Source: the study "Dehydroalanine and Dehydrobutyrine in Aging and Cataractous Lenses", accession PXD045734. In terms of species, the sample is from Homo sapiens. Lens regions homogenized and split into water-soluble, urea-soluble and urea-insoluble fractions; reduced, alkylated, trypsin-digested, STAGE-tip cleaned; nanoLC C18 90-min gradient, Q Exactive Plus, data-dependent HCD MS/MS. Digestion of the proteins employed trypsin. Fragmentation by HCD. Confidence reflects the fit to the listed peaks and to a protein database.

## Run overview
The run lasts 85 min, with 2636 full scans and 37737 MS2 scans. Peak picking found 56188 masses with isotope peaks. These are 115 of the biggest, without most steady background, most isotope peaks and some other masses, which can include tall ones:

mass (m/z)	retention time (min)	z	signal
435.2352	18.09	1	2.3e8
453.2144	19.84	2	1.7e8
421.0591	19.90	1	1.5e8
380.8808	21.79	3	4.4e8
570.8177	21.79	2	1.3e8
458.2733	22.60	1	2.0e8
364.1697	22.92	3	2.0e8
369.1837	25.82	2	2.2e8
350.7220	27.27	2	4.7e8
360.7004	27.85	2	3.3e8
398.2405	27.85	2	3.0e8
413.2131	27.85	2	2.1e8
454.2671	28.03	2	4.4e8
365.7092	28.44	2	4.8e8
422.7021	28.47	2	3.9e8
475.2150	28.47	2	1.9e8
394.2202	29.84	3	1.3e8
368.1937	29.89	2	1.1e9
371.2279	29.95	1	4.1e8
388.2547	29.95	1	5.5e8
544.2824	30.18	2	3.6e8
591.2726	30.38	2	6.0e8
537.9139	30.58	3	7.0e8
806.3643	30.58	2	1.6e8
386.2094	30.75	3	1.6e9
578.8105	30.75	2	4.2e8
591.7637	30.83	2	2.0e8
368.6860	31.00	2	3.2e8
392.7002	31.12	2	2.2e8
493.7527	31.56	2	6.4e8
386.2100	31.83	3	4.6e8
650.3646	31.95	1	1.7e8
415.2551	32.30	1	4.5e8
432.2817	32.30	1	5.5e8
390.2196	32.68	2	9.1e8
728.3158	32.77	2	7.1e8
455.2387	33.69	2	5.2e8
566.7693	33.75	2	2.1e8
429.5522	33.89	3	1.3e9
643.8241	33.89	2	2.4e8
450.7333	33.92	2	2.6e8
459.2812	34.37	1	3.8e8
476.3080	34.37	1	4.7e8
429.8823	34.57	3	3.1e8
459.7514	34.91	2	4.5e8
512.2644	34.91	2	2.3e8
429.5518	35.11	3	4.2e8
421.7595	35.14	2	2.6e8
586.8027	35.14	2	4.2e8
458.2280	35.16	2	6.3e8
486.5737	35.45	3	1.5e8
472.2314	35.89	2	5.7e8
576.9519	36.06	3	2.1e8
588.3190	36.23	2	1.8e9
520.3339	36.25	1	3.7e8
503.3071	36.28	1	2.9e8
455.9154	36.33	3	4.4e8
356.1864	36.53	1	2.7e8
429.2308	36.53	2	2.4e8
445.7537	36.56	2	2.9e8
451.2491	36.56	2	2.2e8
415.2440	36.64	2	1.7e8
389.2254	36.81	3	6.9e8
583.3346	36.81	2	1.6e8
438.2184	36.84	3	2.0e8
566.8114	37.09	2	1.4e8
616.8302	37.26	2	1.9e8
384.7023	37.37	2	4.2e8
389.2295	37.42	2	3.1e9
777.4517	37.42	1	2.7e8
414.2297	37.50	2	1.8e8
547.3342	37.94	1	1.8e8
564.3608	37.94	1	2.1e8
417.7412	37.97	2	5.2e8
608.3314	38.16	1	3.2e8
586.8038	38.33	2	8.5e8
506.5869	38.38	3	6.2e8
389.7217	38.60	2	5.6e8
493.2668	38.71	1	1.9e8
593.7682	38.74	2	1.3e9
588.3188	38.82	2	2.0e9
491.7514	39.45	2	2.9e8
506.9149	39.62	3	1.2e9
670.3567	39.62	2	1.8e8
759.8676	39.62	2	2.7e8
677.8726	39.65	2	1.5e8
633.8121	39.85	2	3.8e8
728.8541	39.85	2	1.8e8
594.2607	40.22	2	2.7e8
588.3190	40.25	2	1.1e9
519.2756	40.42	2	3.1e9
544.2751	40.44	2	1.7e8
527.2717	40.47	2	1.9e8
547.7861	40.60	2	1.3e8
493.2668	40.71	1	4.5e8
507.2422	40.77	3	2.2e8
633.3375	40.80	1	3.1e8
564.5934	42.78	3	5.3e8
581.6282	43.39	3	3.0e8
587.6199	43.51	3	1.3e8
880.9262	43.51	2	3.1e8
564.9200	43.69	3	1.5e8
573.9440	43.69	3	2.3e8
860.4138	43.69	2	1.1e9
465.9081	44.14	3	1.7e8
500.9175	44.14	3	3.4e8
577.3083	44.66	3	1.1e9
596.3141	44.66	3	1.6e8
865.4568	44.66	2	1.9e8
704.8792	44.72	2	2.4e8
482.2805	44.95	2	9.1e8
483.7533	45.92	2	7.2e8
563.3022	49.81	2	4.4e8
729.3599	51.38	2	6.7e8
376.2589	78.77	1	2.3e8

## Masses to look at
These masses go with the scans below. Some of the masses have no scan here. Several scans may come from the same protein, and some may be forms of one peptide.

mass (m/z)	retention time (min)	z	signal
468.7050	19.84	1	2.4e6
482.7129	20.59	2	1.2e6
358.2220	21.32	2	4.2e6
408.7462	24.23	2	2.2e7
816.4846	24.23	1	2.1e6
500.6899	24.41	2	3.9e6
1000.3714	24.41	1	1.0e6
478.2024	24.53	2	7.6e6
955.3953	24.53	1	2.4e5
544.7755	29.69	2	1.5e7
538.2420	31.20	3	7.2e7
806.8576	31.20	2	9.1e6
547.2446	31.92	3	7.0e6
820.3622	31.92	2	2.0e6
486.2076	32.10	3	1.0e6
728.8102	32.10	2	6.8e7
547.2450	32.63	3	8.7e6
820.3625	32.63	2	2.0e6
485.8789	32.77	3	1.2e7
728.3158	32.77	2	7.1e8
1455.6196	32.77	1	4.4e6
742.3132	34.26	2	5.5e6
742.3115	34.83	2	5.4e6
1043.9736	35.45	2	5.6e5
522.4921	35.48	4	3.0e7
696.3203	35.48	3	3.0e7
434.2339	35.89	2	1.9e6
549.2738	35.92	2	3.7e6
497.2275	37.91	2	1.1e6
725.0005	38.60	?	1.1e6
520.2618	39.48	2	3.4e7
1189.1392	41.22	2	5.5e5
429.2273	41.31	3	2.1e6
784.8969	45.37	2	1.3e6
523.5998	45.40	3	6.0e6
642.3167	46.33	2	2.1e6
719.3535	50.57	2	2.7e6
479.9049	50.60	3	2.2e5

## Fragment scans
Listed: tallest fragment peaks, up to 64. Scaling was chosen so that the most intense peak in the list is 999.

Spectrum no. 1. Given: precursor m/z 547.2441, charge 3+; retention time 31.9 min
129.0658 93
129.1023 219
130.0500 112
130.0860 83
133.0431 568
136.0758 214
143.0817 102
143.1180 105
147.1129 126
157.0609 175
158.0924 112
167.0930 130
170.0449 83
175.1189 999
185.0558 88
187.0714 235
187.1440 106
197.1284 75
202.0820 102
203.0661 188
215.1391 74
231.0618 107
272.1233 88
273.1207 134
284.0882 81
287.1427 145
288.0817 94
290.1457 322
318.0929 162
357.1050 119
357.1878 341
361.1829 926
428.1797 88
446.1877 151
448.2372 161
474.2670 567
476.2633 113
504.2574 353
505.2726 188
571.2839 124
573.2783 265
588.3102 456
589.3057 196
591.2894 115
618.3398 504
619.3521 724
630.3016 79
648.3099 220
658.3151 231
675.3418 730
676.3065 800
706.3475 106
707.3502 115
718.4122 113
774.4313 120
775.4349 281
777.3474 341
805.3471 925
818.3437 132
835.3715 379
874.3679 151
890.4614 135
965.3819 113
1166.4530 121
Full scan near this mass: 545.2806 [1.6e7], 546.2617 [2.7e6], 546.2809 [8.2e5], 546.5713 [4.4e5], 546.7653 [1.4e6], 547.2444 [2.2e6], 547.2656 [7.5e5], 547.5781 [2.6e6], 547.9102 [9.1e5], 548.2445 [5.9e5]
Annotation: no ion series assigned
Call: not identified

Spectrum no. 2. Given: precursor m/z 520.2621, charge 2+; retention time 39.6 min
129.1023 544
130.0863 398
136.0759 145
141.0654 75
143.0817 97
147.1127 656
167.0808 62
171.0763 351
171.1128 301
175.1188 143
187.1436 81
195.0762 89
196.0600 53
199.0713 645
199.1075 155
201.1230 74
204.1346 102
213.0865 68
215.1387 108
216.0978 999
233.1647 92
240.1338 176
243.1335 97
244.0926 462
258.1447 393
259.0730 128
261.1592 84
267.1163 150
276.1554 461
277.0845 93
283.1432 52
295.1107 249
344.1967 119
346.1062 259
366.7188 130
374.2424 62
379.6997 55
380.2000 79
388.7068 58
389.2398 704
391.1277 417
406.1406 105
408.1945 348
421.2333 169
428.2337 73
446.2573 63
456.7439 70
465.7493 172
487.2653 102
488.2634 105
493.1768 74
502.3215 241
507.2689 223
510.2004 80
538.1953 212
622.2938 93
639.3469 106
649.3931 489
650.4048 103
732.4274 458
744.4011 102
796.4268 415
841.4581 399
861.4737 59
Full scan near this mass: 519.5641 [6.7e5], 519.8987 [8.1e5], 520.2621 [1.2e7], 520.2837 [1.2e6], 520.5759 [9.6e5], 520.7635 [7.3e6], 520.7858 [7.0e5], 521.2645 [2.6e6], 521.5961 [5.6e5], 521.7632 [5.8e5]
Annotation: a2 (216.0978) | y3 (389.2398) | y1 (147.1127) | y1-H2O (129.1023) | y5 (649.3931) | b2 (244.0926) | y2 (276.1554) | y6-CH4SO (732.4274) | b3 (391.1277) | y6 (796.4268) | y1-NH3 (130.0863) | y2-H2O (258.1447) | int. M[Oxidation]FI (408.1945) | int. M[Oxidation]F (295.1107) | y4 (502.3215) | b4 (538.1953) | int. M[Oxidation]F-CO (267.1163) | int. EM[Oxidation]-H2O (259.0730) | int. LE-CO (215.1387) | p-CH4SO(2+) (488.2634) | int. LE (243.1335) | int. EM[Oxidation] (277.0845) | int. FI-CO (233.1647) | int. FI (261.1592) | a4 (510.2004) | int. FIL (374.2424) | y7-CH4SO (861.4737)
Call: [Carbamidomethyl]-GEM[Oxidation]FILEK
Probability: 70%
Runners-up: something unlisted (30%)
Source protein: Beta-crystallin B1 (CRYBB1, P53674), if the peptide is right

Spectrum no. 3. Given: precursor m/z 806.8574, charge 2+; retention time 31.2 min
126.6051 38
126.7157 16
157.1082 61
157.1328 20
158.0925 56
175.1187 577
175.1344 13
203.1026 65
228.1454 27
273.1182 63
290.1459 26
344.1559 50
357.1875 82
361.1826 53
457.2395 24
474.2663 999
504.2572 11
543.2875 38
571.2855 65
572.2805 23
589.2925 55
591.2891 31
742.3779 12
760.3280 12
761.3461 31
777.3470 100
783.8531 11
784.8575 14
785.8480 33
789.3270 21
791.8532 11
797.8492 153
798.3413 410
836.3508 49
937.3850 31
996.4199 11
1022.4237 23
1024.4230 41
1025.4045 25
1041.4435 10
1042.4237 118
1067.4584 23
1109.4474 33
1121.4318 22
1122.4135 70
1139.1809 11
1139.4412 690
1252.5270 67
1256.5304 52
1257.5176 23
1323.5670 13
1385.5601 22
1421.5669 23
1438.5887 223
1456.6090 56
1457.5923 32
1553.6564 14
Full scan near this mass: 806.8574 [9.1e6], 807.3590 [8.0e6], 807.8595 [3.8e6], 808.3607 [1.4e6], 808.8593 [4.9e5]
Annotation: y4 (474.2663) | b10 (1139.4412) | y1 (175.1187) | p-NH3(2+) (798.3413) | b13 (1438.5887) | p-H2O(2+) (797.8492) | b7 (777.3470) | b3 (357.1875) | b10-NH3 (1122.4135) | b11 (1252.5270) | y5-H2O (571.2855) | y2-NH3 (273.1182) | y1-H2O (157.1082) | y13 (1456.6090) | y1-NH3 (158.0925) | y5 (589.2925) | y3 (361.1826) | y11 (1256.5304) | y3-NH3 (344.1559) | y7 (836.3508) | b9 (1024.4230) | y10 (1109.4474) | b8 (937.3850) | b5 (591.2891) | b2 (228.1454) | y2 (290.1459) | y4-NH3 (457.2395) | b13-NH3 (1421.5669) | y9 (1022.4237) | y12 (1385.5601) | b10-H2O (1121.4318) | b12 (1323.5670) | b7-NH3 (760.3280) | a9 (996.4199) | b4 (504.2572)
Call: RAEFSGEC[Carbamidomethyl]SN[Deamidated]LADR
Probability: 99%
Source protein: Beta-crystallin B1 (CRYBB1, P53674)

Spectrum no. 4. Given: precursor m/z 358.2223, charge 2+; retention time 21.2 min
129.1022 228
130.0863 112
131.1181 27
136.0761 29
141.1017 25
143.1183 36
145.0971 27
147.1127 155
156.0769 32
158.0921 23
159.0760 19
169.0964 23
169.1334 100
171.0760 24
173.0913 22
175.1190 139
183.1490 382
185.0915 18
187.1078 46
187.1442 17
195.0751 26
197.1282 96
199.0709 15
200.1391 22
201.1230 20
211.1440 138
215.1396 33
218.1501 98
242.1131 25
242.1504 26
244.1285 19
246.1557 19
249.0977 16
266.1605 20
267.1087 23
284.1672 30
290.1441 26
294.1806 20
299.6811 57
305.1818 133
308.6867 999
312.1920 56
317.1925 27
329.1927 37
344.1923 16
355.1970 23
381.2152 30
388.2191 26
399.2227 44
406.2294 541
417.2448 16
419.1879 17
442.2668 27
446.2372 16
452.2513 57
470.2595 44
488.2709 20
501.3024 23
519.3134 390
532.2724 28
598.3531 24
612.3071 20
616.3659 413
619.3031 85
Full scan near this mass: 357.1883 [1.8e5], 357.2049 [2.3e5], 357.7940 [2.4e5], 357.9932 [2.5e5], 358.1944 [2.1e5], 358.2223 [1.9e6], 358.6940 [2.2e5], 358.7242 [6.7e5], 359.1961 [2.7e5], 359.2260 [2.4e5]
Annotation: y6(2+) (308.6867) | y4 (406.2294) | y6 (616.3659) | y5 (519.3134) | int. PI-CO (183.1490) | y1-H2O (129.1022) | y1 (147.1127) | int. PI (211.1440) | y3 (305.1818) | y1-NH3 (130.0863) | a2 (169.1334) | y2 (218.1501) | b2 (197.1282) | y6-H2O(2+) (299.6811) | int. PIT (312.1920) | int. PITS (399.2227) | int. PITSA (470.2595) | int. IT (215.1396) | y4-H2O (388.2191) | y6-H2O (598.3531) | y5-H2O (501.3024) | y2-H2O (200.1391) | y2-NH3 (201.1230) | int. PIT-H2O (294.1806) | int. SA (159.0760) | int. IT-CO (187.1442)
Call: VPITSAK
Probability: 99%
Source protein: Beta-crystallin B1 (CRYBB1, P53674)

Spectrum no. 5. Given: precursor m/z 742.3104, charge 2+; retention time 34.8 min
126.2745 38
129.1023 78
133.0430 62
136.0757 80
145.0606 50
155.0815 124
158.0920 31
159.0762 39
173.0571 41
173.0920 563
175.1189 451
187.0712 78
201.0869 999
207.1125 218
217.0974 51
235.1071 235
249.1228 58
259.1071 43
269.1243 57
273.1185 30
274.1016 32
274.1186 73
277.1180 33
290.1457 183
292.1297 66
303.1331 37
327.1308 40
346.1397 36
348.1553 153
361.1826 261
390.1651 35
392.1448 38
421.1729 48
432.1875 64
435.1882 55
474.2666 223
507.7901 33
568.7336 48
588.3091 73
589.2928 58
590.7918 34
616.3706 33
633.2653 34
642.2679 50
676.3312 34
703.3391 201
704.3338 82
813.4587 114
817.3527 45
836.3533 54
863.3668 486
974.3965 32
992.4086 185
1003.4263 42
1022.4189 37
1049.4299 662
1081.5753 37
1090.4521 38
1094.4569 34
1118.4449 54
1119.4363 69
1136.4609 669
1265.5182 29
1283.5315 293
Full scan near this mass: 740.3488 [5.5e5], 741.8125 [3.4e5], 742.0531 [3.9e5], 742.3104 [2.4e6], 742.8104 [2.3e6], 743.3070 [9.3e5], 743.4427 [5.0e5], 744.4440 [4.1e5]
Relative to scan 3, this peptide measures about 129.09 Da lighter. Shared peaks include scan 3's y1, y2, y3 and y4.
Annotation: b2 (201.0869) | y10 (1136.4609) | y9 (1049.4299) | a2 (173.0920) | y7 (863.3668) | y1 (175.1189) | y11 (1283.5315) | y3 (361.1826) | int. FS (235.1071) | y4 (474.2666) | int. FS-CO (207.1125) | y6 (703.3391) | y8 (992.4086) | y2 (290.1457) | b3 (348.1553) | int. GE (187.0712) | int. FSG-H2O (274.1186) | y5 (588.3091) | y10-NH3 (1119.4363) | int. FSG (292.1297) | y7(2+) (432.1875) | imm C(cam) (133.0430) | int. EF-CO (249.1228) | b4 (435.1882) | y10-H2O (1118.4449) | int. FS-H2O (217.0974) | int. SG (145.0606) | y11(2+) (642.2679) | y10(2+) (568.7336) | int. EFSG (421.1729) | int. EF-H2O (259.1071) | int. GE-CO (159.0762) | y11-H2O(2+) (633.2653) | int. EF (277.1180) | int. SGE (274.1016) | y8-H2O (974.3965) | y1-NH3 (158.0920) | y2-NH3 (273.1185) | y11-H2O (1265.5182)
Call: AEFSGEC[Carbamidomethyl]S[Formyl]NLADR
Probability: 90%
Source protein: Beta-crystallin B1 (CRYBB1, P53674)

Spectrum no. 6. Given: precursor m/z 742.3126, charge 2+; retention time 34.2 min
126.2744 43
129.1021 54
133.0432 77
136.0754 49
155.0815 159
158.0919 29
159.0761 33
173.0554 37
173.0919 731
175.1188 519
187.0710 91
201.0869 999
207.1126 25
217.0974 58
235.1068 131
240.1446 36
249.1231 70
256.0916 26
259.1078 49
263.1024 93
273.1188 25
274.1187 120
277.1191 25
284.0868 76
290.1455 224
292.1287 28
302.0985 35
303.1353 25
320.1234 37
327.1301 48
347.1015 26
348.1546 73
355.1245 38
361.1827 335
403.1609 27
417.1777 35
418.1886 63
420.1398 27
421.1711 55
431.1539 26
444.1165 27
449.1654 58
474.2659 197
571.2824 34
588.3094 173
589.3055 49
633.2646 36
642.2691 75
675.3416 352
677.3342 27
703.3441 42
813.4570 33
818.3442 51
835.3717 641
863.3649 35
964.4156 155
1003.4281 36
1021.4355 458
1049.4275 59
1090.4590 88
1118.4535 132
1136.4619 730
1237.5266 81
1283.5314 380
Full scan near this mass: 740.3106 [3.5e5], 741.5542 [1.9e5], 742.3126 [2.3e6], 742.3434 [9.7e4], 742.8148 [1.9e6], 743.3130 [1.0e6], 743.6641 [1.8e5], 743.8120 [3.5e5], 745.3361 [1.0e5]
The same precursor as scan 5. A modification may sit on another residue here, which would move the fragments between the two sites. Recurring here: that scan's y1, y2, y3, y4, y5, y10, y11 and y11(2+).
Annotation: b2 (201.0869) | a2 (173.0919) | y10 (1136.4619) | y7 (835.3717) | y1 (175.1188) | y9 (1021.4355) | y11 (1283.5314) | y6 (675.3416) | y3 (361.1827) | y2 (290.1455) | y4 (474.2659) | y5 (588.3094) | y8 (964.4156) | y10-H2O (1118.4535) | int. FS[Formyl]-CO (235.1068) | int. FS[Formyl] (263.1024) | int. GE (187.0710) | imm C(cam) (133.0432) | int. S[Formyl]GE-H2O (284.0868) | y11(2+) (642.2691) | b3 (348.1546) | int. EF-CO (249.1231) | y7(2+) (418.1886) | int. EFS[Formyl]G (449.1654) | y7-NH3 (818.3442) | int. EF-H2O (259.1078) | int. S[Formyl]G (173.0554) | int. FS[Formyl]G (320.1234) | y11-H2O(2+) (633.2646) | y9-H2O (1003.4281) | int. S[Formyl]GE (302.0985) | y5-NH3 (571.2824) | int. GE-CO (159.0761) | y1-NH3 (158.0919) | int. GEC[Carbamidomethyl] (347.1015) | y2-NH3 (273.1188) | int. EF (277.1191)
Call: AEFS[Formyl]GEC[Carbamidomethyl]SNLADR
Probability: 90%
Source protein: Beta-crystallin B1 (CRYBB1, P53674)

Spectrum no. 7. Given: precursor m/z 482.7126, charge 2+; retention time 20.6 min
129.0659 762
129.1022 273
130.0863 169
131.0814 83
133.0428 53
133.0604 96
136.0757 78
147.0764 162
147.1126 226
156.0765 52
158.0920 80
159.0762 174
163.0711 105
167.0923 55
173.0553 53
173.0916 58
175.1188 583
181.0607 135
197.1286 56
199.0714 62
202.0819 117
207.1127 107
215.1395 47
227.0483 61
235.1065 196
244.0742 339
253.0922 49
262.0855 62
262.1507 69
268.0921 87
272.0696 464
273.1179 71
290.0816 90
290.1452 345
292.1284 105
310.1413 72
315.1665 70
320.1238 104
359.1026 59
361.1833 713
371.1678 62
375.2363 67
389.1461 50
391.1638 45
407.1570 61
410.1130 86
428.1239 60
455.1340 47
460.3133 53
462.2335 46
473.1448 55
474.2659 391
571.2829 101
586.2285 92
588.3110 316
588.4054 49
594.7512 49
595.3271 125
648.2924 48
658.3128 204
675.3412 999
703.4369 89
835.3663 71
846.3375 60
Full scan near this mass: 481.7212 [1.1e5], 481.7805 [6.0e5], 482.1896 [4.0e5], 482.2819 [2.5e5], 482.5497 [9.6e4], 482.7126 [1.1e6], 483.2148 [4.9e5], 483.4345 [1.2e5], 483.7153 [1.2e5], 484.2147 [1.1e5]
Against scan 5, this peptide measures about 519.20 Da lighter. Recurring here: scan 5's y1, y2, y3, y4 and y5.
Annotation: y6 (675.3412) | y3 (361.1833) | y1 (175.1188) | b2-H2O (272.0696) | y4 (474.2659) | y2 (290.1452) | y5 (588.3110) | y6-NH3 (658.3128) | int. SN (202.0819) | y5-NH3 (571.2829) | b5-H2O (586.2285) | b2 (290.0816) | y1-NH3 (158.0920) | y2-NH3 (273.1179) | y7 (835.3663) | int. SNL (315.1665) | a2 (262.0855) | b3-H2O (359.1026) | b4-H2O (473.1448) | imm C(cam) (133.0428)
Call: EC[Carbamidomethyl]SNLADR
Probability: 99%
Source protein: Beta-crystallin B1 (CRYBB1, P53674)

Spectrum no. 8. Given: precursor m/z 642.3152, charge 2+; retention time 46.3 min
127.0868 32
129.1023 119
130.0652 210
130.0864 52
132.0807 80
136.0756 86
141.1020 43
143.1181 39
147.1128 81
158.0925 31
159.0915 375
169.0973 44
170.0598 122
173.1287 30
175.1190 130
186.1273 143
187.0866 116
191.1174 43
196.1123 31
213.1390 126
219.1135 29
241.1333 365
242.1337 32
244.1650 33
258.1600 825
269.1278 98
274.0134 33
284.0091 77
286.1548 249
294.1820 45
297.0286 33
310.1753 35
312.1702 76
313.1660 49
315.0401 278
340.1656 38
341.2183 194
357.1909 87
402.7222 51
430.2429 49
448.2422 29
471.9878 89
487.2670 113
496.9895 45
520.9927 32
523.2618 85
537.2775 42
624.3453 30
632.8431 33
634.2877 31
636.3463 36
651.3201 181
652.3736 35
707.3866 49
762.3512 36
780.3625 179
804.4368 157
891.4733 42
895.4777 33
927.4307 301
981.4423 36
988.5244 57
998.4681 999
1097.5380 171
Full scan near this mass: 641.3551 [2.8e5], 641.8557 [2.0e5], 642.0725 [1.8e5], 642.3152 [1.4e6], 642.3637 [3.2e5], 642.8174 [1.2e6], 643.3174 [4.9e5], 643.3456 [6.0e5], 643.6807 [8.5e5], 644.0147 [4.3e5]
Annotation: y8 (998.4681) | a2 (258.1600) | imm W (159.0915) | y7 (927.4307) | b2 (286.1548) | y5 (651.3201) | y6 (780.3625) | y9 (1097.5380) | y1 (175.1190) | b3 (357.1909) | y4 (523.2618) | int. AF-CO (191.1174) | y6-H2O (762.3512) | y8-NH3 (981.4423) | y1-NH3 (158.0925) | y5-NH3 (634.2877) | int. AF (219.1135)
Call: WVAFEQSNFR
Probability: 99%
Source protein: Beta-crystallin B1 (CRYBB1, P53674)

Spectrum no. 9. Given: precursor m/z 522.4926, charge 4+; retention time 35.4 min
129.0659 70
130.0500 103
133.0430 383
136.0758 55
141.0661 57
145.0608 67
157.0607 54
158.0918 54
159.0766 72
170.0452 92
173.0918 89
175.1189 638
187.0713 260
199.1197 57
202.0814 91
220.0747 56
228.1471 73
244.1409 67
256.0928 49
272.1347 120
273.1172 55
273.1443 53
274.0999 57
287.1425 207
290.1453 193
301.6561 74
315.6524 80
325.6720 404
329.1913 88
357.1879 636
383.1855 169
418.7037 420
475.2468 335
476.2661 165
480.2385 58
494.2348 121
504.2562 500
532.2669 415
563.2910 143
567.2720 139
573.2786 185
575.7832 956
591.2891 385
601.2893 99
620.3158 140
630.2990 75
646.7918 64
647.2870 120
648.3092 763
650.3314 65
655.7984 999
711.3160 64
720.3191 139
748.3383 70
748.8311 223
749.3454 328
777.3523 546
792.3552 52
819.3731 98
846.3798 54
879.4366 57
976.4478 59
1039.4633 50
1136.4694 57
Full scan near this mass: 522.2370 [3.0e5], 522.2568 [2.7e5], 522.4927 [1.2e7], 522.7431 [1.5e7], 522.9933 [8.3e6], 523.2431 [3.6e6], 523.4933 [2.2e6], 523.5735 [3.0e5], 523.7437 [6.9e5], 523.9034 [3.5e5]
Against scan 3, the neutral mass is about 474.24 Da heavier. The peaks in common include that scan's b2, b3, b4, b5, b7, y1 and y2.
Annotation: y11(2+) (655.7984) | y10(2+) (575.7832) | b6 (648.3092) | y1 (175.1189) | b3 (357.1879) | b7 (777.3523) | b4 (504.2562) | y7(2+) (418.7037) | y9(2+) (532.2669) | y5(2+) (325.6720) | b5 (591.2891) | imm C(cam) (133.0430) | y8(2+) (475.2468) | int. GE (187.0713) | y13(2+) (748.8311) | b5-H2O(2+) (287.1425) | y2 (290.1453) | b5-H2O (573.2786) | y6(2+) (383.1855) | a5 (563.2910) | a6 (620.3158) | y12(2+) (720.3191) | y10-NH3(2+) (567.2720) | y4 (494.2348) | y11-NH3(2+) (647.2870) | y2-H2O (272.1347) | y7-NH3 (819.3731) | int. SN (202.0814) | a3 (329.1913) | b6-H2O(2+) (315.6524) | b6-H2O (630.2990) | b2 (228.1471) | int. GE-CO (159.0766) | y6-NH3 (748.3383) | int. SG (145.0608) | y5 (650.3314) | y12-H2O(2+) (711.3160) | y11-H2O(2+) (646.7918) | y2-NH3 (273.1172) | y1-NH3 (158.0918)
Call: RAEFSGEC[Carbamidomethyl]SNLADRGFDR
Probability: 99%
Source protein: Beta-crystallin B1 (CRYBB1, P53674)

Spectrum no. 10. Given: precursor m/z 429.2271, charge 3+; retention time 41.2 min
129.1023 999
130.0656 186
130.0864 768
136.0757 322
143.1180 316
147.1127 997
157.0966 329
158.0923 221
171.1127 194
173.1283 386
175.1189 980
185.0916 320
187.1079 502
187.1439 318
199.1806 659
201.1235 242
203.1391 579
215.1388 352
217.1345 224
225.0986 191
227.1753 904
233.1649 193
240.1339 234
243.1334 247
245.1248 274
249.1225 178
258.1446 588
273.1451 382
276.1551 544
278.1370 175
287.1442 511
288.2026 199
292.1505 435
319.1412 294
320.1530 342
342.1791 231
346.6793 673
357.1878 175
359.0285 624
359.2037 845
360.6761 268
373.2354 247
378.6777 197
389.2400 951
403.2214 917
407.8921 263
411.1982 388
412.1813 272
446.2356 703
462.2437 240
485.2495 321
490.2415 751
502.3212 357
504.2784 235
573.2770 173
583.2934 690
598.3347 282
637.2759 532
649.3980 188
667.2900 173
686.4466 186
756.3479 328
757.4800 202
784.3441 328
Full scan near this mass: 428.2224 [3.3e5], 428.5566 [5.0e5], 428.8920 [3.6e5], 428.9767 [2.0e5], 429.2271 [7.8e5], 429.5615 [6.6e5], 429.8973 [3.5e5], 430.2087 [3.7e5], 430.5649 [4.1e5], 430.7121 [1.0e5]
Annotation: y1-H2O (129.1023) | y1 (147.1127) | y3 (389.2400) | y1-NH3 (130.0864) | b4 (490.2415) | y2-H2O (258.1446) | y2 (276.1551) | b5 (637.2759) | y4 (502.3212) | a6 (756.3479) | b6 (784.3441) | b5(2+) (319.1412) | p-CH4SO(3+) (407.8921) | a4 (462.2437) | y5 (649.3980) | y2-NH3(2+) (130.0656) | b5-CH4SO (573.2770)
Call: FRGEM[Oxidation]FILEK
Probability: 99%
Source protein: Beta-crystallin B1 (CRYBB1, P53674)

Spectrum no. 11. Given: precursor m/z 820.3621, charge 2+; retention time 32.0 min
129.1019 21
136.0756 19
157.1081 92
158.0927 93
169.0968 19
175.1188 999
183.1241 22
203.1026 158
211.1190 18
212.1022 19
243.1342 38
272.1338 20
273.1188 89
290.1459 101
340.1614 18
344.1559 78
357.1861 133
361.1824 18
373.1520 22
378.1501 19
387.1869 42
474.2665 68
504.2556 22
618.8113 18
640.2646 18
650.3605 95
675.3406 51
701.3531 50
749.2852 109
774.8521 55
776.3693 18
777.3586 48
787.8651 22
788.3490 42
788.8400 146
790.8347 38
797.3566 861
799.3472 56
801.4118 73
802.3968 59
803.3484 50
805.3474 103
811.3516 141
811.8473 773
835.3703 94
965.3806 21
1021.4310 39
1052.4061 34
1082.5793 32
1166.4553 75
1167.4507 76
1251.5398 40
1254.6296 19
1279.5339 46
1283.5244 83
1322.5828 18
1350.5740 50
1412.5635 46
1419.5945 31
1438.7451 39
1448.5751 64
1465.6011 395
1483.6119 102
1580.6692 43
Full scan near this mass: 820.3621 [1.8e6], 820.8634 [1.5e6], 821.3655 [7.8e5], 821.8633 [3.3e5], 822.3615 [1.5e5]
Relative to scan 6, the neutral mass is about 156.10 Da heavier. Shared peaks include scan 6's y1, y2, y3, y4, y6, y7, y9 and y11. Shifted by that mass: scan 6's b2 to 357.1861 (b3 here), b3 to 504.2556 (b4 here).
Annotation: y1 (175.1188) | p-NH3(2+) (811.8473) | b13 (1465.6011) | p-H2O(2+) (811.3516) | b3 (357.1861) | b7 (805.3474) | y13 (1483.6119) | y2 (290.1459) | y7 (835.3703) | y1-NH3 (158.0927) | y1-H2O (157.1081) | y2-NH3 (273.1188) | y11 (1283.5244) | y3-NH3 (344.1559) | b10+i (1167.4507) | b10 (1166.4553) | y4 (474.2665) | b13-NH3 (1448.5751) | y6 (675.3406) | b12 (1350.5740) | b11 (1279.5339) | y12 (1412.5635) | a11 (1251.5398) | y9 (1021.4310) | b9 (1052.4061) | b4 (504.2556) | b8 (965.3806) | y2-H2O (272.1338) | a12 (1322.5828) | y3 (361.1824) | b3-NH3 (340.1614) | b2-NH3 (211.1190) | b11(2+) (640.2646)
Call: RAEFS[Formyl]GEC[Carbamidomethyl]SNLADR
Probability: 90%
Source protein: Beta-crystallin B1 (CRYBB1, P53674)

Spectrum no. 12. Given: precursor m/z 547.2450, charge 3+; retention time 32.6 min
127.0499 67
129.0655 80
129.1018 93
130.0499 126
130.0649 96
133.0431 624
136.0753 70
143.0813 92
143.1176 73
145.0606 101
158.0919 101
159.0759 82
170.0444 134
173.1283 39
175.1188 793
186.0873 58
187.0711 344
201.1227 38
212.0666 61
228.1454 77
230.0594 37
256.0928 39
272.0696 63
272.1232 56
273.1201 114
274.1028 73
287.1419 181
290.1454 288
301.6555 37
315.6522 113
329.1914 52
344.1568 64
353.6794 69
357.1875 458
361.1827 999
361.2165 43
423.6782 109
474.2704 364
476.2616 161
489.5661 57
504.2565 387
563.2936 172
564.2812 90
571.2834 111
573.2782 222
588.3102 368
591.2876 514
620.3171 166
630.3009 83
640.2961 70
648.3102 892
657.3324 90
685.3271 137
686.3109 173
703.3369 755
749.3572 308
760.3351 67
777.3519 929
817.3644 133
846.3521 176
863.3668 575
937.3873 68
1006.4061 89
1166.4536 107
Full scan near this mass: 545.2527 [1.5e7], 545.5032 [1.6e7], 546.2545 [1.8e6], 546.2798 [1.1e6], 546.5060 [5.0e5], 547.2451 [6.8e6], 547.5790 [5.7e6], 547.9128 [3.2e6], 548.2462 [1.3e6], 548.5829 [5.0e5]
The same neutral mass as scan 11, in a different charge state. A modification may sit on another residue here, which would move the fragments between the two sites. The peaks in common include scan 11's b3, b4, b10, y1, y2, y3 and y4.
Annotation: y3 (361.1827) | b7 (777.3519) | b6 (648.3102) | y1 (175.1188) | y6 (703.3369) | imm C(cam) (133.0431) | y7 (863.3668) | b5 (591.2876) | b3 (357.1875) | b4 (504.2565) | y5 (588.3102) | y4 (474.2704) | int. GE (187.0711) | a7 (749.3572) | y2 (290.1454) | b5-H2O (573.2782) | b5-H2O(2+) (287.1419) | y6-NH3 (686.3109) | a5 (563.2936) | a6 (620.3171) | a4 (476.2616) | y6-H2O (685.3271) | y2-NH3 (273.1201) | b6-H2O(2+) (315.6522) | y5-NH3 (571.2834) | y7-NH3(2+) (423.6782) | b10 (1166.4536) | y1-NH3 (158.0919) | int. SG (145.0606) | b6-H2O (630.3009) | int. GE-CO (159.0759) | b2 (228.1454) | int. SGE (274.1028) | b8 (937.3873) | int. SG-H2O (127.0499) | y3-NH3 (344.1568) | a3 (329.1914) | int. SGE-H2O (256.0928)
Call: RAEFSGEC[Carbamidomethyl]S[Formyl]NLADR
Probability: 90%
Source protein: Beta-crystallin B1 (CRYBB1, P53674)

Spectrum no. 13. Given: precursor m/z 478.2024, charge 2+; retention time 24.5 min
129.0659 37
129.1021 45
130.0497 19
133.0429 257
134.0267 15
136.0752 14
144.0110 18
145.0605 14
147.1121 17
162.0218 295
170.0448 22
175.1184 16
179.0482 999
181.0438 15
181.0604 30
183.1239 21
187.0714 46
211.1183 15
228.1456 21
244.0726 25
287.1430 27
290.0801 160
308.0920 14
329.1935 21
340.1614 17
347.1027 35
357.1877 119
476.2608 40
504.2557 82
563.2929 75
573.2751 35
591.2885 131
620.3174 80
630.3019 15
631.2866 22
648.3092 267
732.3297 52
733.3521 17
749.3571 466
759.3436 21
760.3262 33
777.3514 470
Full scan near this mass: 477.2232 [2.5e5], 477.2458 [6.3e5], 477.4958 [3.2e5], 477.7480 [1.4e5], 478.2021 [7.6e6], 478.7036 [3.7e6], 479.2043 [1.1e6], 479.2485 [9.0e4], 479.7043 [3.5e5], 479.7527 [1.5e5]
Against scan 9, the neutral mass is about 1131.55 Da lighter. Shared peaks include scan 9's b2, b3, b4, b5, b6 and b7.
Annotation: y1 (179.0482) | b7 (777.3514) | a7 (749.3571) | b6 (648.3092) | imm C(cam) (133.0429) | y2-H2O (290.0801) | b5 (591.2885) | b3 (357.1877) | b4 (504.2557) | a6 (620.3174) | a5 (563.2929) | int. GE (187.0714) | a4 (476.2608) | y3-H2O (347.1027) | b5-H2O (573.2751) | b7-NH3 (760.3262) | b5-H2O(2+) (287.1430) | b6-NH3 (631.2866) | b7-H2O (759.3436) | a3 (329.1935) | b2 (228.1456) | b3-NH3 (340.1614) | b2-NH3 (211.1183) | b6-H2O (630.3019) | int. SG (145.0605) | y2 (308.0920)
Call: RAEFSGEC[Carbamidomethyl]
Probability: 99%
Source protein: Beta-crystallin B1 (CRYBB1, P53674)

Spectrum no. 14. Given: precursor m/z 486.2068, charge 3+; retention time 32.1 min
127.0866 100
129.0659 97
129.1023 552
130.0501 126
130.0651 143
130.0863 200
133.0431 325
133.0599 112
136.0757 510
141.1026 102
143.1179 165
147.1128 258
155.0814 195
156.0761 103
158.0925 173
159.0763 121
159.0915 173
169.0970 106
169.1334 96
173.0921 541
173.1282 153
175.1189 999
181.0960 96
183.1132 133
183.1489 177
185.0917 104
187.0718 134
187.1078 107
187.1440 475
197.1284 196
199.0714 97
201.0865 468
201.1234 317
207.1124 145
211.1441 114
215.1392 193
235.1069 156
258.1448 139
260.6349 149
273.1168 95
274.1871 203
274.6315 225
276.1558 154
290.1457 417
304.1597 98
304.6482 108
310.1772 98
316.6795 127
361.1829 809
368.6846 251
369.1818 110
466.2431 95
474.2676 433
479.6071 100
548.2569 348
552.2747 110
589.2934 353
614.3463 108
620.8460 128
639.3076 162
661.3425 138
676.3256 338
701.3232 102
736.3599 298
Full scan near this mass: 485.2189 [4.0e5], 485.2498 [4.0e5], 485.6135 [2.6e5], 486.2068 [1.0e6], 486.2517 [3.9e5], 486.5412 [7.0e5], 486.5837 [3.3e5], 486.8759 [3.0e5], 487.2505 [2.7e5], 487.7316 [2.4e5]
Against scan 3, the neutral mass is about 156.10 Da lighter. Recurring here: scan 3's y1, y2, y3, y4 and y5. Moved by the same mass: that scan's b3 to 201.0865 (b2 here).
Annotation: y1 (175.1189) | y3 (361.1829) | a2 (173.0921) | b2 (201.0865) | y4 (474.2676) | y2 (290.1457) | y5 (589.2934) | y6 (676.3256) | imm C(cam) (133.0431) | y1-NH3 (158.0925) | y3(2+) (181.0960) | y2-NH3 (273.1168)
Call: AEFSGEC[Carbamidomethyl]SN[Deamidated]LADR
Probability: 99%
Source protein: Beta-crystallin B1 (CRYBB1, P53674)

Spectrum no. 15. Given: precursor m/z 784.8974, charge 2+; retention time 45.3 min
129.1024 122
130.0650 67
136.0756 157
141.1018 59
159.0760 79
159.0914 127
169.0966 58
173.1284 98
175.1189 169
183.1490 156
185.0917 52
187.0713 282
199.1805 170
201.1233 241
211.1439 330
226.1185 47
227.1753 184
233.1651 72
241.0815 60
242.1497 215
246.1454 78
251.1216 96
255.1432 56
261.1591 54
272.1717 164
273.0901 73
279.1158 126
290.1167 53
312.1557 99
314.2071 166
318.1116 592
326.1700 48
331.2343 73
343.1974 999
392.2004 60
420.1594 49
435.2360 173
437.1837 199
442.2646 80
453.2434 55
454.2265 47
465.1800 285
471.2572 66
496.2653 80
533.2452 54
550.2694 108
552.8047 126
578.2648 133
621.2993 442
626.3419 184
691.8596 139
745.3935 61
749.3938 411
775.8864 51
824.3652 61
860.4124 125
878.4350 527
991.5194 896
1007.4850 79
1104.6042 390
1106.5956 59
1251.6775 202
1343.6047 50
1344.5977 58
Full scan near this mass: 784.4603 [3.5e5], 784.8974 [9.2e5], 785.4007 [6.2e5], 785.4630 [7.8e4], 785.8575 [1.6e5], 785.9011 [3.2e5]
Annotation: y8 (991.5194) | b3 (318.1116) | y7 (878.4350) | y5 (621.2993) | y6 (749.3938) | y9 (1104.6042) | b4 (465.1800) | b2 (187.0713) | y10 (1251.6775) | a4 (437.1837) | y10(2+) (626.3419) | int. IL (227.1753) | y3 (435.2360) | int. IL-CO (199.1805) | y1 (175.1189) | y2 (272.1717) | imm Y (136.0756) | y11(2+) (691.8596) | b5 (578.2648) | y9(2+) (552.8047) | int. MF (279.1158) | a5 (550.2694) | int. MF-CO (251.1216) | y8(2+) (496.2653) | a2 (159.0760) | int. FI-CO (233.1651) | int. MFI (392.2004) | y2-NH3 (255.1432) | int. FI (261.1591) | a3 (290.1167) | p-H2O(2+) (775.8864)
Call: GEMFILEKGEYPR
Probability: 99%
Source protein: Beta-crystallin B1 (CRYBB1, P53674)

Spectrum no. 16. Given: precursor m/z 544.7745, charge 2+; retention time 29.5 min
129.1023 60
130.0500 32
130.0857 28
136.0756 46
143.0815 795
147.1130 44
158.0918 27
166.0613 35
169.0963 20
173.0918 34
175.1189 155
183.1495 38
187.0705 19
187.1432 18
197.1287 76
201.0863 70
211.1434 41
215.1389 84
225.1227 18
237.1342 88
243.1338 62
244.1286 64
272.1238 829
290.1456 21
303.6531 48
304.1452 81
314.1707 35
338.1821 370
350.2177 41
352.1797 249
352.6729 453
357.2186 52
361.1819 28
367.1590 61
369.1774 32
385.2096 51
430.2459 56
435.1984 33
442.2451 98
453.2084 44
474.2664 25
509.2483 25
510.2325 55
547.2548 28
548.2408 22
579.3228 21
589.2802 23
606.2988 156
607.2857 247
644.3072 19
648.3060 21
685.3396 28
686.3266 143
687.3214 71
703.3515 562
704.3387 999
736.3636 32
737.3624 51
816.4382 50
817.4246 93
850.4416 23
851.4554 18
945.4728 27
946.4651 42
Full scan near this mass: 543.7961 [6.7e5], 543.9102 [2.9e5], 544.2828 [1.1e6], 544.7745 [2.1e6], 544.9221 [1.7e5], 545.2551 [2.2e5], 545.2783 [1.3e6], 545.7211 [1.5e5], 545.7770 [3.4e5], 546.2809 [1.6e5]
Annotation: y6 (704.3387) | b3 (272.1238) | b2 (143.0815) | y6(2+) (352.6729) | y2 (338.1821) | y5 (607.2857) | y1 (175.1189) | y7 (817.4246) | int. EL-CO (215.1389) | y5(2+) (304.1452) | y6-NH3 (687.3214) | int. AE (201.0863) | a3 (244.1286) | int. EL (243.1338) | int. PPGN[Deamidated] (367.1590) | y4 (510.2325) | b4 (385.2096) | imm Y (136.0756) | y3 (453.2084) | y8 (946.4651) | int. LP (211.1434) | int. LP-CO (183.1495) | int. AEL (314.1707) | int. AE-CO (173.0918) | y3-H2O (435.1984) | y1-NH3 (158.0918) | y9(2+) (509.2483) | b6 (579.3228) | int. EL-H2O (225.1227)
Call: AAELPPGN[Deamidated]YR
Probability: 99%
Source protein: Beta-crystallin B1 (CRYBB1, P53674)

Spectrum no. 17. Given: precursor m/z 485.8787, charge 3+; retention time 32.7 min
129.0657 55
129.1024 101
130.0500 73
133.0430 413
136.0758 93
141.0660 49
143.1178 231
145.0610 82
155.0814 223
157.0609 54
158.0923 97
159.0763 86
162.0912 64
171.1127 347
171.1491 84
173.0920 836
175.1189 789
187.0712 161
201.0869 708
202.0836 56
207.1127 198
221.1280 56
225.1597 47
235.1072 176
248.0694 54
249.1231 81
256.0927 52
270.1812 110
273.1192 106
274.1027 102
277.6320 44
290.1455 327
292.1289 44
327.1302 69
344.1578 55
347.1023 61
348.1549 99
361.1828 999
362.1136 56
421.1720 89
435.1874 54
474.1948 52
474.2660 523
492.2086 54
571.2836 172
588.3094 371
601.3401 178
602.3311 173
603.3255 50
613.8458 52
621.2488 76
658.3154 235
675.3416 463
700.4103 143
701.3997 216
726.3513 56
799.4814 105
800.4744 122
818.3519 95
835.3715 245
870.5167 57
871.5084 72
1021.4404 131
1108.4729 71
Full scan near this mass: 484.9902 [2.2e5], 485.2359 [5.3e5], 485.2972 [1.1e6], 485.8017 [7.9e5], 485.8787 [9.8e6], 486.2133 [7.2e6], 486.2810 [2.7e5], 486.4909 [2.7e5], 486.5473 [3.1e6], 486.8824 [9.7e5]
Relative to scan 14, the neutral mass is about 0.98 Da lighter. Shared peaks include scan 14's b2, y1, y2, y3 and y4. Shifted by that mass: scan 14's y5 to 588.3094, y6 to 675.3416.
Annotation: y3 (361.1828) | a2 (173.0920) | y1 (175.1189) | b2 (201.0869) | y4 (474.2660) | y6 (675.3416) | imm C(cam) (133.0430) | y5 (588.3094) | y2 (290.1455) | y7 (835.3715) | y6-NH3 (658.3154) | int. FS-CO (207.1127) | int. FS (235.1072) | y5-NH3 (571.2836) | int. GE (187.0712) | y9 (1021.4404) | y2-NH3 (273.1192) | int. SGE (274.1027) | b3 (348.1549) | y1-NH3 (158.0923) | y7-NH3 (818.3519) | int. EFSG (421.1720) | int. GE-CO (159.0763) | int. SG (145.0610) | b6 (621.2488) | y10 (1108.4729) | int. GEC[Carbamidomethyl] (347.1023) | int. SN (202.0836) | int. C[Carbamidomethyl]SN (362.1136) | y3-NH3 (344.1578) | b5 (492.2086) | b4 (435.1874) | int. C[Carbamidomethyl]S (248.0694) | int. SGE-H2O (256.0927) | b5-H2O (474.1948) | int. FSG (292.1289)
Call: AEFSGEC[Carbamidomethyl]SNLADR
Probability: 99%
Source protein: Beta-crystallin B1 (CRYBB1, P53674)

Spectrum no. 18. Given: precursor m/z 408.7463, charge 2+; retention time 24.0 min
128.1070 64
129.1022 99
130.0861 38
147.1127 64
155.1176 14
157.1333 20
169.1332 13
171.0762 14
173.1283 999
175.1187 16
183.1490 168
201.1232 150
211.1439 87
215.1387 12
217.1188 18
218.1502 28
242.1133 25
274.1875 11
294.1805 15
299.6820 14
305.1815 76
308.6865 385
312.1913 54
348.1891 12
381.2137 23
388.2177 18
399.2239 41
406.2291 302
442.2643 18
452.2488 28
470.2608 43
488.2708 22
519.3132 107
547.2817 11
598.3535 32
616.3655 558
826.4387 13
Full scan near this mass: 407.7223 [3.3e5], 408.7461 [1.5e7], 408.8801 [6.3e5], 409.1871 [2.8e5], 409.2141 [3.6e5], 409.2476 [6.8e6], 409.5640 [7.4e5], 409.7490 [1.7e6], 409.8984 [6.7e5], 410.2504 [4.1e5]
Relative to scan 4, the neutral mass is about 101.05 Da heavier. Recurring here: scan 4's y1, y2, y3, y4, y5, y6 and y6(2+).
Annotation: a2 (173.1283) | y6 (616.3655) | y6(2+) (308.6865) | y4 (406.2291) | int. PI-CO (183.1490) | b2 (201.1232) | y5 (519.3132) | y1-H2O (129.1022) | int. PI (211.1439) | y3 (305.1815) | y1 (147.1127) | int. PIT (312.1913) | int. PITSA (470.2608) | int. PITS (399.2239) | y1-NH3 (130.0861) | y6-H2O (598.3535) | y2 (218.1502) | y4-H2O (388.2177) | int. PIT-H2O (294.1805) | y6-H2O(2+) (299.6820) | int. IT (215.1387)
Call: TVPITSAK
Probability: 99%
Source protein: Beta-crystallin B1 (CRYBB1, P53674)

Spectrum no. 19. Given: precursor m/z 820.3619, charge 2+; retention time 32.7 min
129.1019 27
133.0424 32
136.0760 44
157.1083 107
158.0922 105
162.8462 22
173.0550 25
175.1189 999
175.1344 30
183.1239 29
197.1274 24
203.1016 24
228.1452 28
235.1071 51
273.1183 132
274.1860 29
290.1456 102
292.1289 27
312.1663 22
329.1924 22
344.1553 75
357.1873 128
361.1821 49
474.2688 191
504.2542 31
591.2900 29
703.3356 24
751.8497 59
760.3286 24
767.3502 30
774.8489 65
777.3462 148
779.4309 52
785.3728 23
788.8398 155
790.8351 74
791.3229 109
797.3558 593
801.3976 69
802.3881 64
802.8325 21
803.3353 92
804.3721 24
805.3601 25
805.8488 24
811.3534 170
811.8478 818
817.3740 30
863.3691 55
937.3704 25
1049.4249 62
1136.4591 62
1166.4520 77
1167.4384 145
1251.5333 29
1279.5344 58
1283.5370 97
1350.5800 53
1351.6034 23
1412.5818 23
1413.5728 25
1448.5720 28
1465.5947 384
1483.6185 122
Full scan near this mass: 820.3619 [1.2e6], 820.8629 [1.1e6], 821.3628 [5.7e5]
Same precursor as scan 11. A modification may sit on another residue here, which would move the fragments between the two sites. Shared peaks include that scan's b13, y1, y2, y3, y4, y11, y12 and y13.
Annotation: y1 (175.1189) | p-NH3(2+) (811.8478) | b13 (1465.5947) | y4 (474.2688) | p-H2O(2+) (811.3534) | b7 (777.3462) | y2-NH3 (273.1183) | b3 (357.1873) | y13 (1483.6185) | y1-H2O (157.1083) | y1-NH3 (158.0922) | y2 (290.1456) | y11 (1283.5370) | b10 (1166.4520) | y3-NH3 (344.1553) | y10 (1136.4591) | y9 (1049.4249) | b11 (1279.5344) | y7 (863.3691) | b12 (1350.5800) | int. FS (235.1071) | y3 (361.1821) | imm C(cam) (133.0424) | b4 (504.2542) | b5 (591.2900) | a11 (1251.5333) | b13-NH3 (1448.5720) | b2 (228.1452) | int. FSG (292.1289) | b8 (937.3704) | b7-NH3 (760.3286) | y6 (703.3356) | y12 (1412.5818) | a3 (329.1924)
Call: RAEFSGEC[Carbamidomethyl]S[Formyl]NLADR
Probability: 90%
Source protein: Beta-crystallin B1 (CRYBB1, P53674)

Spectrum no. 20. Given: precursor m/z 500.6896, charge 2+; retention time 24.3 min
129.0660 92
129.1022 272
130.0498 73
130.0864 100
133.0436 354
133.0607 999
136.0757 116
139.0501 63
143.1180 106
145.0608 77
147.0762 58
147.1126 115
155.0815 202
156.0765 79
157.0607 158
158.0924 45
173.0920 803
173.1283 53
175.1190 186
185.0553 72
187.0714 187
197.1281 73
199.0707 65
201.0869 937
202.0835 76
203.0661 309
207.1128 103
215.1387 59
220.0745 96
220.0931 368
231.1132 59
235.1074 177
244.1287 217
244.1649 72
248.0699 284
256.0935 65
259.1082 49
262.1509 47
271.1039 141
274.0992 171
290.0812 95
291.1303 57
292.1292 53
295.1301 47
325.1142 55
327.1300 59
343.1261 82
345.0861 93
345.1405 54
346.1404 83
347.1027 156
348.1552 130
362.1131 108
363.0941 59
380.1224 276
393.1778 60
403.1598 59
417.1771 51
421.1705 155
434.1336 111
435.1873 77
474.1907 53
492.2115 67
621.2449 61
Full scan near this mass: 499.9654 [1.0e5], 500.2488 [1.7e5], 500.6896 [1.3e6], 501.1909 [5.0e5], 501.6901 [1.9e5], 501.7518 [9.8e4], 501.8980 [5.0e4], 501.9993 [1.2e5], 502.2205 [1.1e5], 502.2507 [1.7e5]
Compared with scan 17, this peptide measures about 455.25 Da lighter. Shared peaks include scan 17's b2, b3, b4, b5 and b6. Moved by the same mass: scan 17's y5 to 133.0607 (y1 here), y6 to 220.0931 (y2 here), y7 to 380.1224 (y3 here).
Annotation: y1 (133.0607) | b2 (201.0869) | a2 (173.0920) | y2 (220.0931) | imm C(cam) (133.0436) | y2-NH3 (203.0661) | int. C[Carbamidomethyl]S (248.0699) | y3 (380.1224) | int. GE (187.0714) | int. FS (235.1074) | int. GEC[Carbamidomethyl] (347.1027) | int. EFSG (421.1705) | b3 (348.1552) | int. SGEC[Carbamidomethyl] (434.1336) | y3-H2O (362.1131) | int. FS-CO (207.1128) | int. C[Carbamidomethyl]S-CO (220.0745) | int. EC[Carbamidomethyl] (290.0812) | b4 (435.1873) | int. SG (145.0608) | y2-H2O (202.0835) | b5 (492.2115) | b6 (621.2449) | y3-NH3 (363.0941) | int. FSG (292.1292) | b4-H2O (417.1771)
Call: AEFSGEC[Carbamidomethyl]SN
Probability: 99%
Source protein: Beta-crystallin B1 (CRYBB1, P53674)

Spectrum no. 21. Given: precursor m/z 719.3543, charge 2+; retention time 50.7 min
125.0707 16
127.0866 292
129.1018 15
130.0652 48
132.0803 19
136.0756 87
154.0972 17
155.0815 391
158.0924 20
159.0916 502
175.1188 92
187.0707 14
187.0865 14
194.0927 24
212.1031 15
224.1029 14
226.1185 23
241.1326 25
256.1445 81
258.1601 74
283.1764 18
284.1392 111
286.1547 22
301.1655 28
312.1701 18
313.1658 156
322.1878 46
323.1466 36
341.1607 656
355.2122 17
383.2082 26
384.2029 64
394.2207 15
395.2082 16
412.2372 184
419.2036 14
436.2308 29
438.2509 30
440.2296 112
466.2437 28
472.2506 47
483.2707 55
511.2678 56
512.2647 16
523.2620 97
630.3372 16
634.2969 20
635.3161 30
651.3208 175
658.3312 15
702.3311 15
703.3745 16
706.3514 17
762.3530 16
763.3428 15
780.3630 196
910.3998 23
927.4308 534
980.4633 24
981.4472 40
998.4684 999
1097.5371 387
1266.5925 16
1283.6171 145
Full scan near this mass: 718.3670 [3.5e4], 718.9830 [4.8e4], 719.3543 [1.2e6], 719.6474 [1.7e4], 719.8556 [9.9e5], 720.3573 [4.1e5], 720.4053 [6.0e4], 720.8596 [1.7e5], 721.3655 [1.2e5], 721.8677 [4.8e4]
Relative to scan 8, this peptide measures about 154.08 Da heavier. Shared peaks include that scan's y1, y4, y5, y6, y7, y8 and y9. Moved by the same mass: scan 8's b2 to 440.2296 (b4 here), b3 to 511.2678 (b5 here).
Annotation: y8 (998.4684) | b3 (341.1607) | y7 (927.4308) | imm W (159.0916) | b2 (155.0815) | y9 (1097.5371) | a2 (127.0866) | y6 (780.3630) | a4 (412.2372) | y5 (651.3208) | a3 (313.1658) | y10 (1283.6171) | b4 (440.2296) | int. PW (284.1392) | y4 (523.2620) | y1 (175.1188) | int. PW-CO (256.1445) | int. WV-CO (258.1601) | b5 (511.2678) | a5 (483.2707) | y2 (322.1878) | y8-NH3 (981.4472) | b3-H2O (323.1466) | y3 (436.2308) | int. PWV (383.2082) | y8-H2O (980.4633) | y7-NH3 (910.3998) | int. WV (286.1547) | y1-NH3 (158.0924) | y5-NH3 (634.2969) | y10-NH3 (1266.5925) | y6-H2O (762.3530) | a6 (630.3372) | y6-NH3 (763.3428) | b6 (658.3312) | y3-NH3 (419.2036)
Call: GPWVAFEQSNFR
Probability: 99%
Source protein: Beta-crystallin B1 (CRYBB1, P53674)

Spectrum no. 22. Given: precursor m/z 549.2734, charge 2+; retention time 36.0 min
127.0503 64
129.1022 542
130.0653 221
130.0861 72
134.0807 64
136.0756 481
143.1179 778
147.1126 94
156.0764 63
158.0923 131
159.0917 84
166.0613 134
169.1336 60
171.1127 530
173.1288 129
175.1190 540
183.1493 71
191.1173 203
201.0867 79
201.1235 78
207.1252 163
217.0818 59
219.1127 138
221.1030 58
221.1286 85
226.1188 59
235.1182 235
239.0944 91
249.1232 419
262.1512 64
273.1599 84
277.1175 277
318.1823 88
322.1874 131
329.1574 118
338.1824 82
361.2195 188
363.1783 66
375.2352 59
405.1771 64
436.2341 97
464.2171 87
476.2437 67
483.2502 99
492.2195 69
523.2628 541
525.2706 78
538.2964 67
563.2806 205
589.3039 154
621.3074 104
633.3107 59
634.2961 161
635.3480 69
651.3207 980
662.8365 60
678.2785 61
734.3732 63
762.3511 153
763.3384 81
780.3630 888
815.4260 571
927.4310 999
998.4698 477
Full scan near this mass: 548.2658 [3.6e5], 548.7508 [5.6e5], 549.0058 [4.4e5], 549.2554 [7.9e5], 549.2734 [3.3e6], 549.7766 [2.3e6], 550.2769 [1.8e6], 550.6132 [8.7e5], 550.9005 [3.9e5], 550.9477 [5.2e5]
Compared with scan 8, the neutral mass is about 186.08 Da lighter. Recurring here: scan 8's y1, y4, y5, y6, y7 and y8. Moved by the same mass: that scan's b3 to 171.1127 (b2 here).
Annotation: y7 (927.4310) | y5 (651.3207) | y6 (780.3630) | a2 (143.1179) | y4 (523.2628) | y1 (175.1190) | b2 (171.1127) | y8 (998.4698) | int. FE-CO (249.1232) | int. FE (277.1175) | int. AF-CO (191.1173) | y5-NH3 (634.2961) | y6-H2O (762.3511) | int. AF (219.1127) | y1-NH3 (158.0923) | y2 (322.1874) | y3 (436.2341) | b3 (318.1823) | y7(2+) (464.2171) | y6-NH3 (763.3384) | int. FEQ (405.1771) | y5-H2O (633.3107)
Call: VAFEQSNFR
Probability: 99%
Source protein: Beta-crystallin B1 (CRYBB1, P53674)

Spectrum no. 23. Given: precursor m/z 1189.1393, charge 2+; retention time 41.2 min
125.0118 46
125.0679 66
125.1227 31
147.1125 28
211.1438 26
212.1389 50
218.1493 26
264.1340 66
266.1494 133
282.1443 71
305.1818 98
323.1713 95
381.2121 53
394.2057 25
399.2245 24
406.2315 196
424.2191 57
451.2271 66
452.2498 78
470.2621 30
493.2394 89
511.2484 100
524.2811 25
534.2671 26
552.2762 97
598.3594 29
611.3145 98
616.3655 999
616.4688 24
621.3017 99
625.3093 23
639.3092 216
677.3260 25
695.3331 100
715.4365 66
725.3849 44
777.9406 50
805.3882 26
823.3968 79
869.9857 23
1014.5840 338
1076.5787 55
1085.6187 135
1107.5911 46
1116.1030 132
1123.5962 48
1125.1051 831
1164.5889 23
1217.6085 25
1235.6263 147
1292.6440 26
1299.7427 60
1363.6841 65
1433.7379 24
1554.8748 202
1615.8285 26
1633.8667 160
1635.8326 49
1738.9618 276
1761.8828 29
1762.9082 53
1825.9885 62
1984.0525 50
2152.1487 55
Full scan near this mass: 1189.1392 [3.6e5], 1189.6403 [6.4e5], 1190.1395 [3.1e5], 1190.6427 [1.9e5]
Relative to scan 18, the neutral mass is about 1560.79 Da heavier. Shared peaks include scan 18's y1, y2, y3, y4 and y6. Moved by the same mass: that scan's b2 to 1761.8828 (b20 here).
Annotation: y6 (616.3655) | y24(2+) (1125.1051) | y10 (1014.5840) | y18 (1738.9618) | b8 (639.3092) | y16 (1554.8748) | y4 (406.2315) | y11 (1085.6187) | int. APP (266.1494) | y24-H2O(2+) (1116.1030) | int. PPAGTS (511.2484) | b8-H2O (621.3017) | a8 (611.3145) | y3 (305.1818) | b7 (552.2762) | b4 (323.1713) | b10 (823.3968) | int. PSP (282.1443) | y7 (715.4365) | b6 (451.2271) | int. PSP-H2O (264.1340) | b16 (1363.6841) | y19 (1825.9885) | y13 (1299.7427) | int. PPAGT (424.2191) | y23(2+) (1076.5787) | y23 (2152.1487) | y16(2+) (777.9406) | y21 (1984.0525) | int. PGTTL (470.2621) | b20 (1761.8828) | y6-H2O (598.3594) | y1 (147.1125) | int. PI (211.1438) | b10-H2O (805.3882) | y2 (218.1493) | b15 (1292.6440) | b7-H2O (534.2671) | b5 (394.2057) | a7 (524.2811) | int. PTTV (399.2245) | y18(2+) (869.9857)
Call: GAPPAGTSPSPGTTLAPTTVPITSAK
Probability: 99%
Source protein: Beta-crystallin B1 (CRYBB1, P53674)

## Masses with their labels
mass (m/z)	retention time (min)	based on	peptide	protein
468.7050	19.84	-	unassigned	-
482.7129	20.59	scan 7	EC[Carbamidomethyl]SNLADR	CRYBB1
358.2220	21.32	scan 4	VPITSAK	CRYBB1
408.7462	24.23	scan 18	TVPITSAK	CRYBB1
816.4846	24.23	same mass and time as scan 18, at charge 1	TVPITSAK	CRYBB1
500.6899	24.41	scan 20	AEFSGEC[Carbamidomethyl]SN	CRYBB1
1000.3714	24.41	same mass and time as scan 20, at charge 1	AEFSGEC[Carbamidomethyl]SN	CRYBB1
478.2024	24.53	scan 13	RAEFSGEC[Carbamidomethyl]	CRYBB1
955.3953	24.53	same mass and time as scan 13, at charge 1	RAEFSGEC[Carbamidomethyl]	CRYBB1
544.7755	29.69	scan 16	AAELPPGN[Deamidated]YR	CRYBB1
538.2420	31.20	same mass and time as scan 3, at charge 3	RAEFSGEC[Carbamidomethyl]SN[Deamidated]LADR	CRYBB1
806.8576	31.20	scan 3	RAEFSGEC[Carbamidomethyl]SN[Deamidated]LADR	CRYBB1
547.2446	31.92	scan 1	unassigned	-
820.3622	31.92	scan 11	RAEFS[Formyl]GEC[Carbamidomethyl]SNLADR	CRYBB1
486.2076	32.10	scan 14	AEFSGEC[Carbamidomethyl]SN[Deamidated]LADR	CRYBB1
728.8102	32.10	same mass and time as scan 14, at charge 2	AEFSGEC[Carbamidomethyl]SN[Deamidated]LADR	CRYBB1
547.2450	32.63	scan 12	RAEFSGEC[Carbamidomethyl]S[Formyl]NLADR	CRYBB1
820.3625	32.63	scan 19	RAEFSGEC[Carbamidomethyl]S[Formyl]NLADR	CRYBB1
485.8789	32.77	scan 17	AEFSGEC[Carbamidomethyl]SNLADR	CRYBB1
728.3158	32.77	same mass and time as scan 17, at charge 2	AEFSGEC[Carbamidomethyl]SNLADR	CRYBB1
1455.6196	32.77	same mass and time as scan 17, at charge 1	AEFSGEC[Carbamidomethyl]SNLADR	CRYBB1
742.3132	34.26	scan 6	AEFS[Formyl]GEC[Carbamidomethyl]SNLADR	CRYBB1
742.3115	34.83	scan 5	AEFSGEC[Carbamidomethyl]S[Formyl]NLADR	CRYBB1
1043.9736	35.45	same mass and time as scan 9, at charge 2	RAEFSGEC[Carbamidomethyl]SNLADRGFDR	CRYBB1
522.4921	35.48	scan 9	RAEFSGEC[Carbamidomethyl]SNLADRGFDR	CRYBB1
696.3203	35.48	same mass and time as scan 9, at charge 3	RAEFSGEC[Carbamidomethyl]SNLADRGFDR	CRYBB1
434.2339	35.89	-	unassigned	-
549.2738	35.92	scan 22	VAFEQSNFR	CRYBB1
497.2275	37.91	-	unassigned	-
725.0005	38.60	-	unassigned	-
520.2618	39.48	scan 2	[Carbamidomethyl]-GEM[Oxidation]FILEK (uncertain)	CRYBB1, if the peptide is right
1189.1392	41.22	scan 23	GAPPAGTSPSPGTTLAPTTVPITSAK	CRYBB1
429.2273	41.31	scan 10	FRGEM[Oxidation]FILEK	CRYBB1
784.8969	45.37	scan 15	GEMFILEKGEYPR	CRYBB1
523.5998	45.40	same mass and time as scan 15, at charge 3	GEMFILEKGEYPR	CRYBB1
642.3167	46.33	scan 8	WVAFEQSNFR	CRYBB1
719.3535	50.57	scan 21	GPWVAFEQSNFR	CRYBB1
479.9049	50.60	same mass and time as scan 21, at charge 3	GPWVAFEQSNFR	CRYBB1

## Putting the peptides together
- Scans 3, 4, 5, 6, 7, 8, 9, 10, 11, 12, 13, 14, 15, 16, 17, 18, 19, 20, 21, 22 and 23: 15 peptides of Beta-crystallin B1 (CRYBB1, P53674). These scans cover residues 25-60, 73-90 and 99-123 of its 252 residues. Scan 2 may belong here too.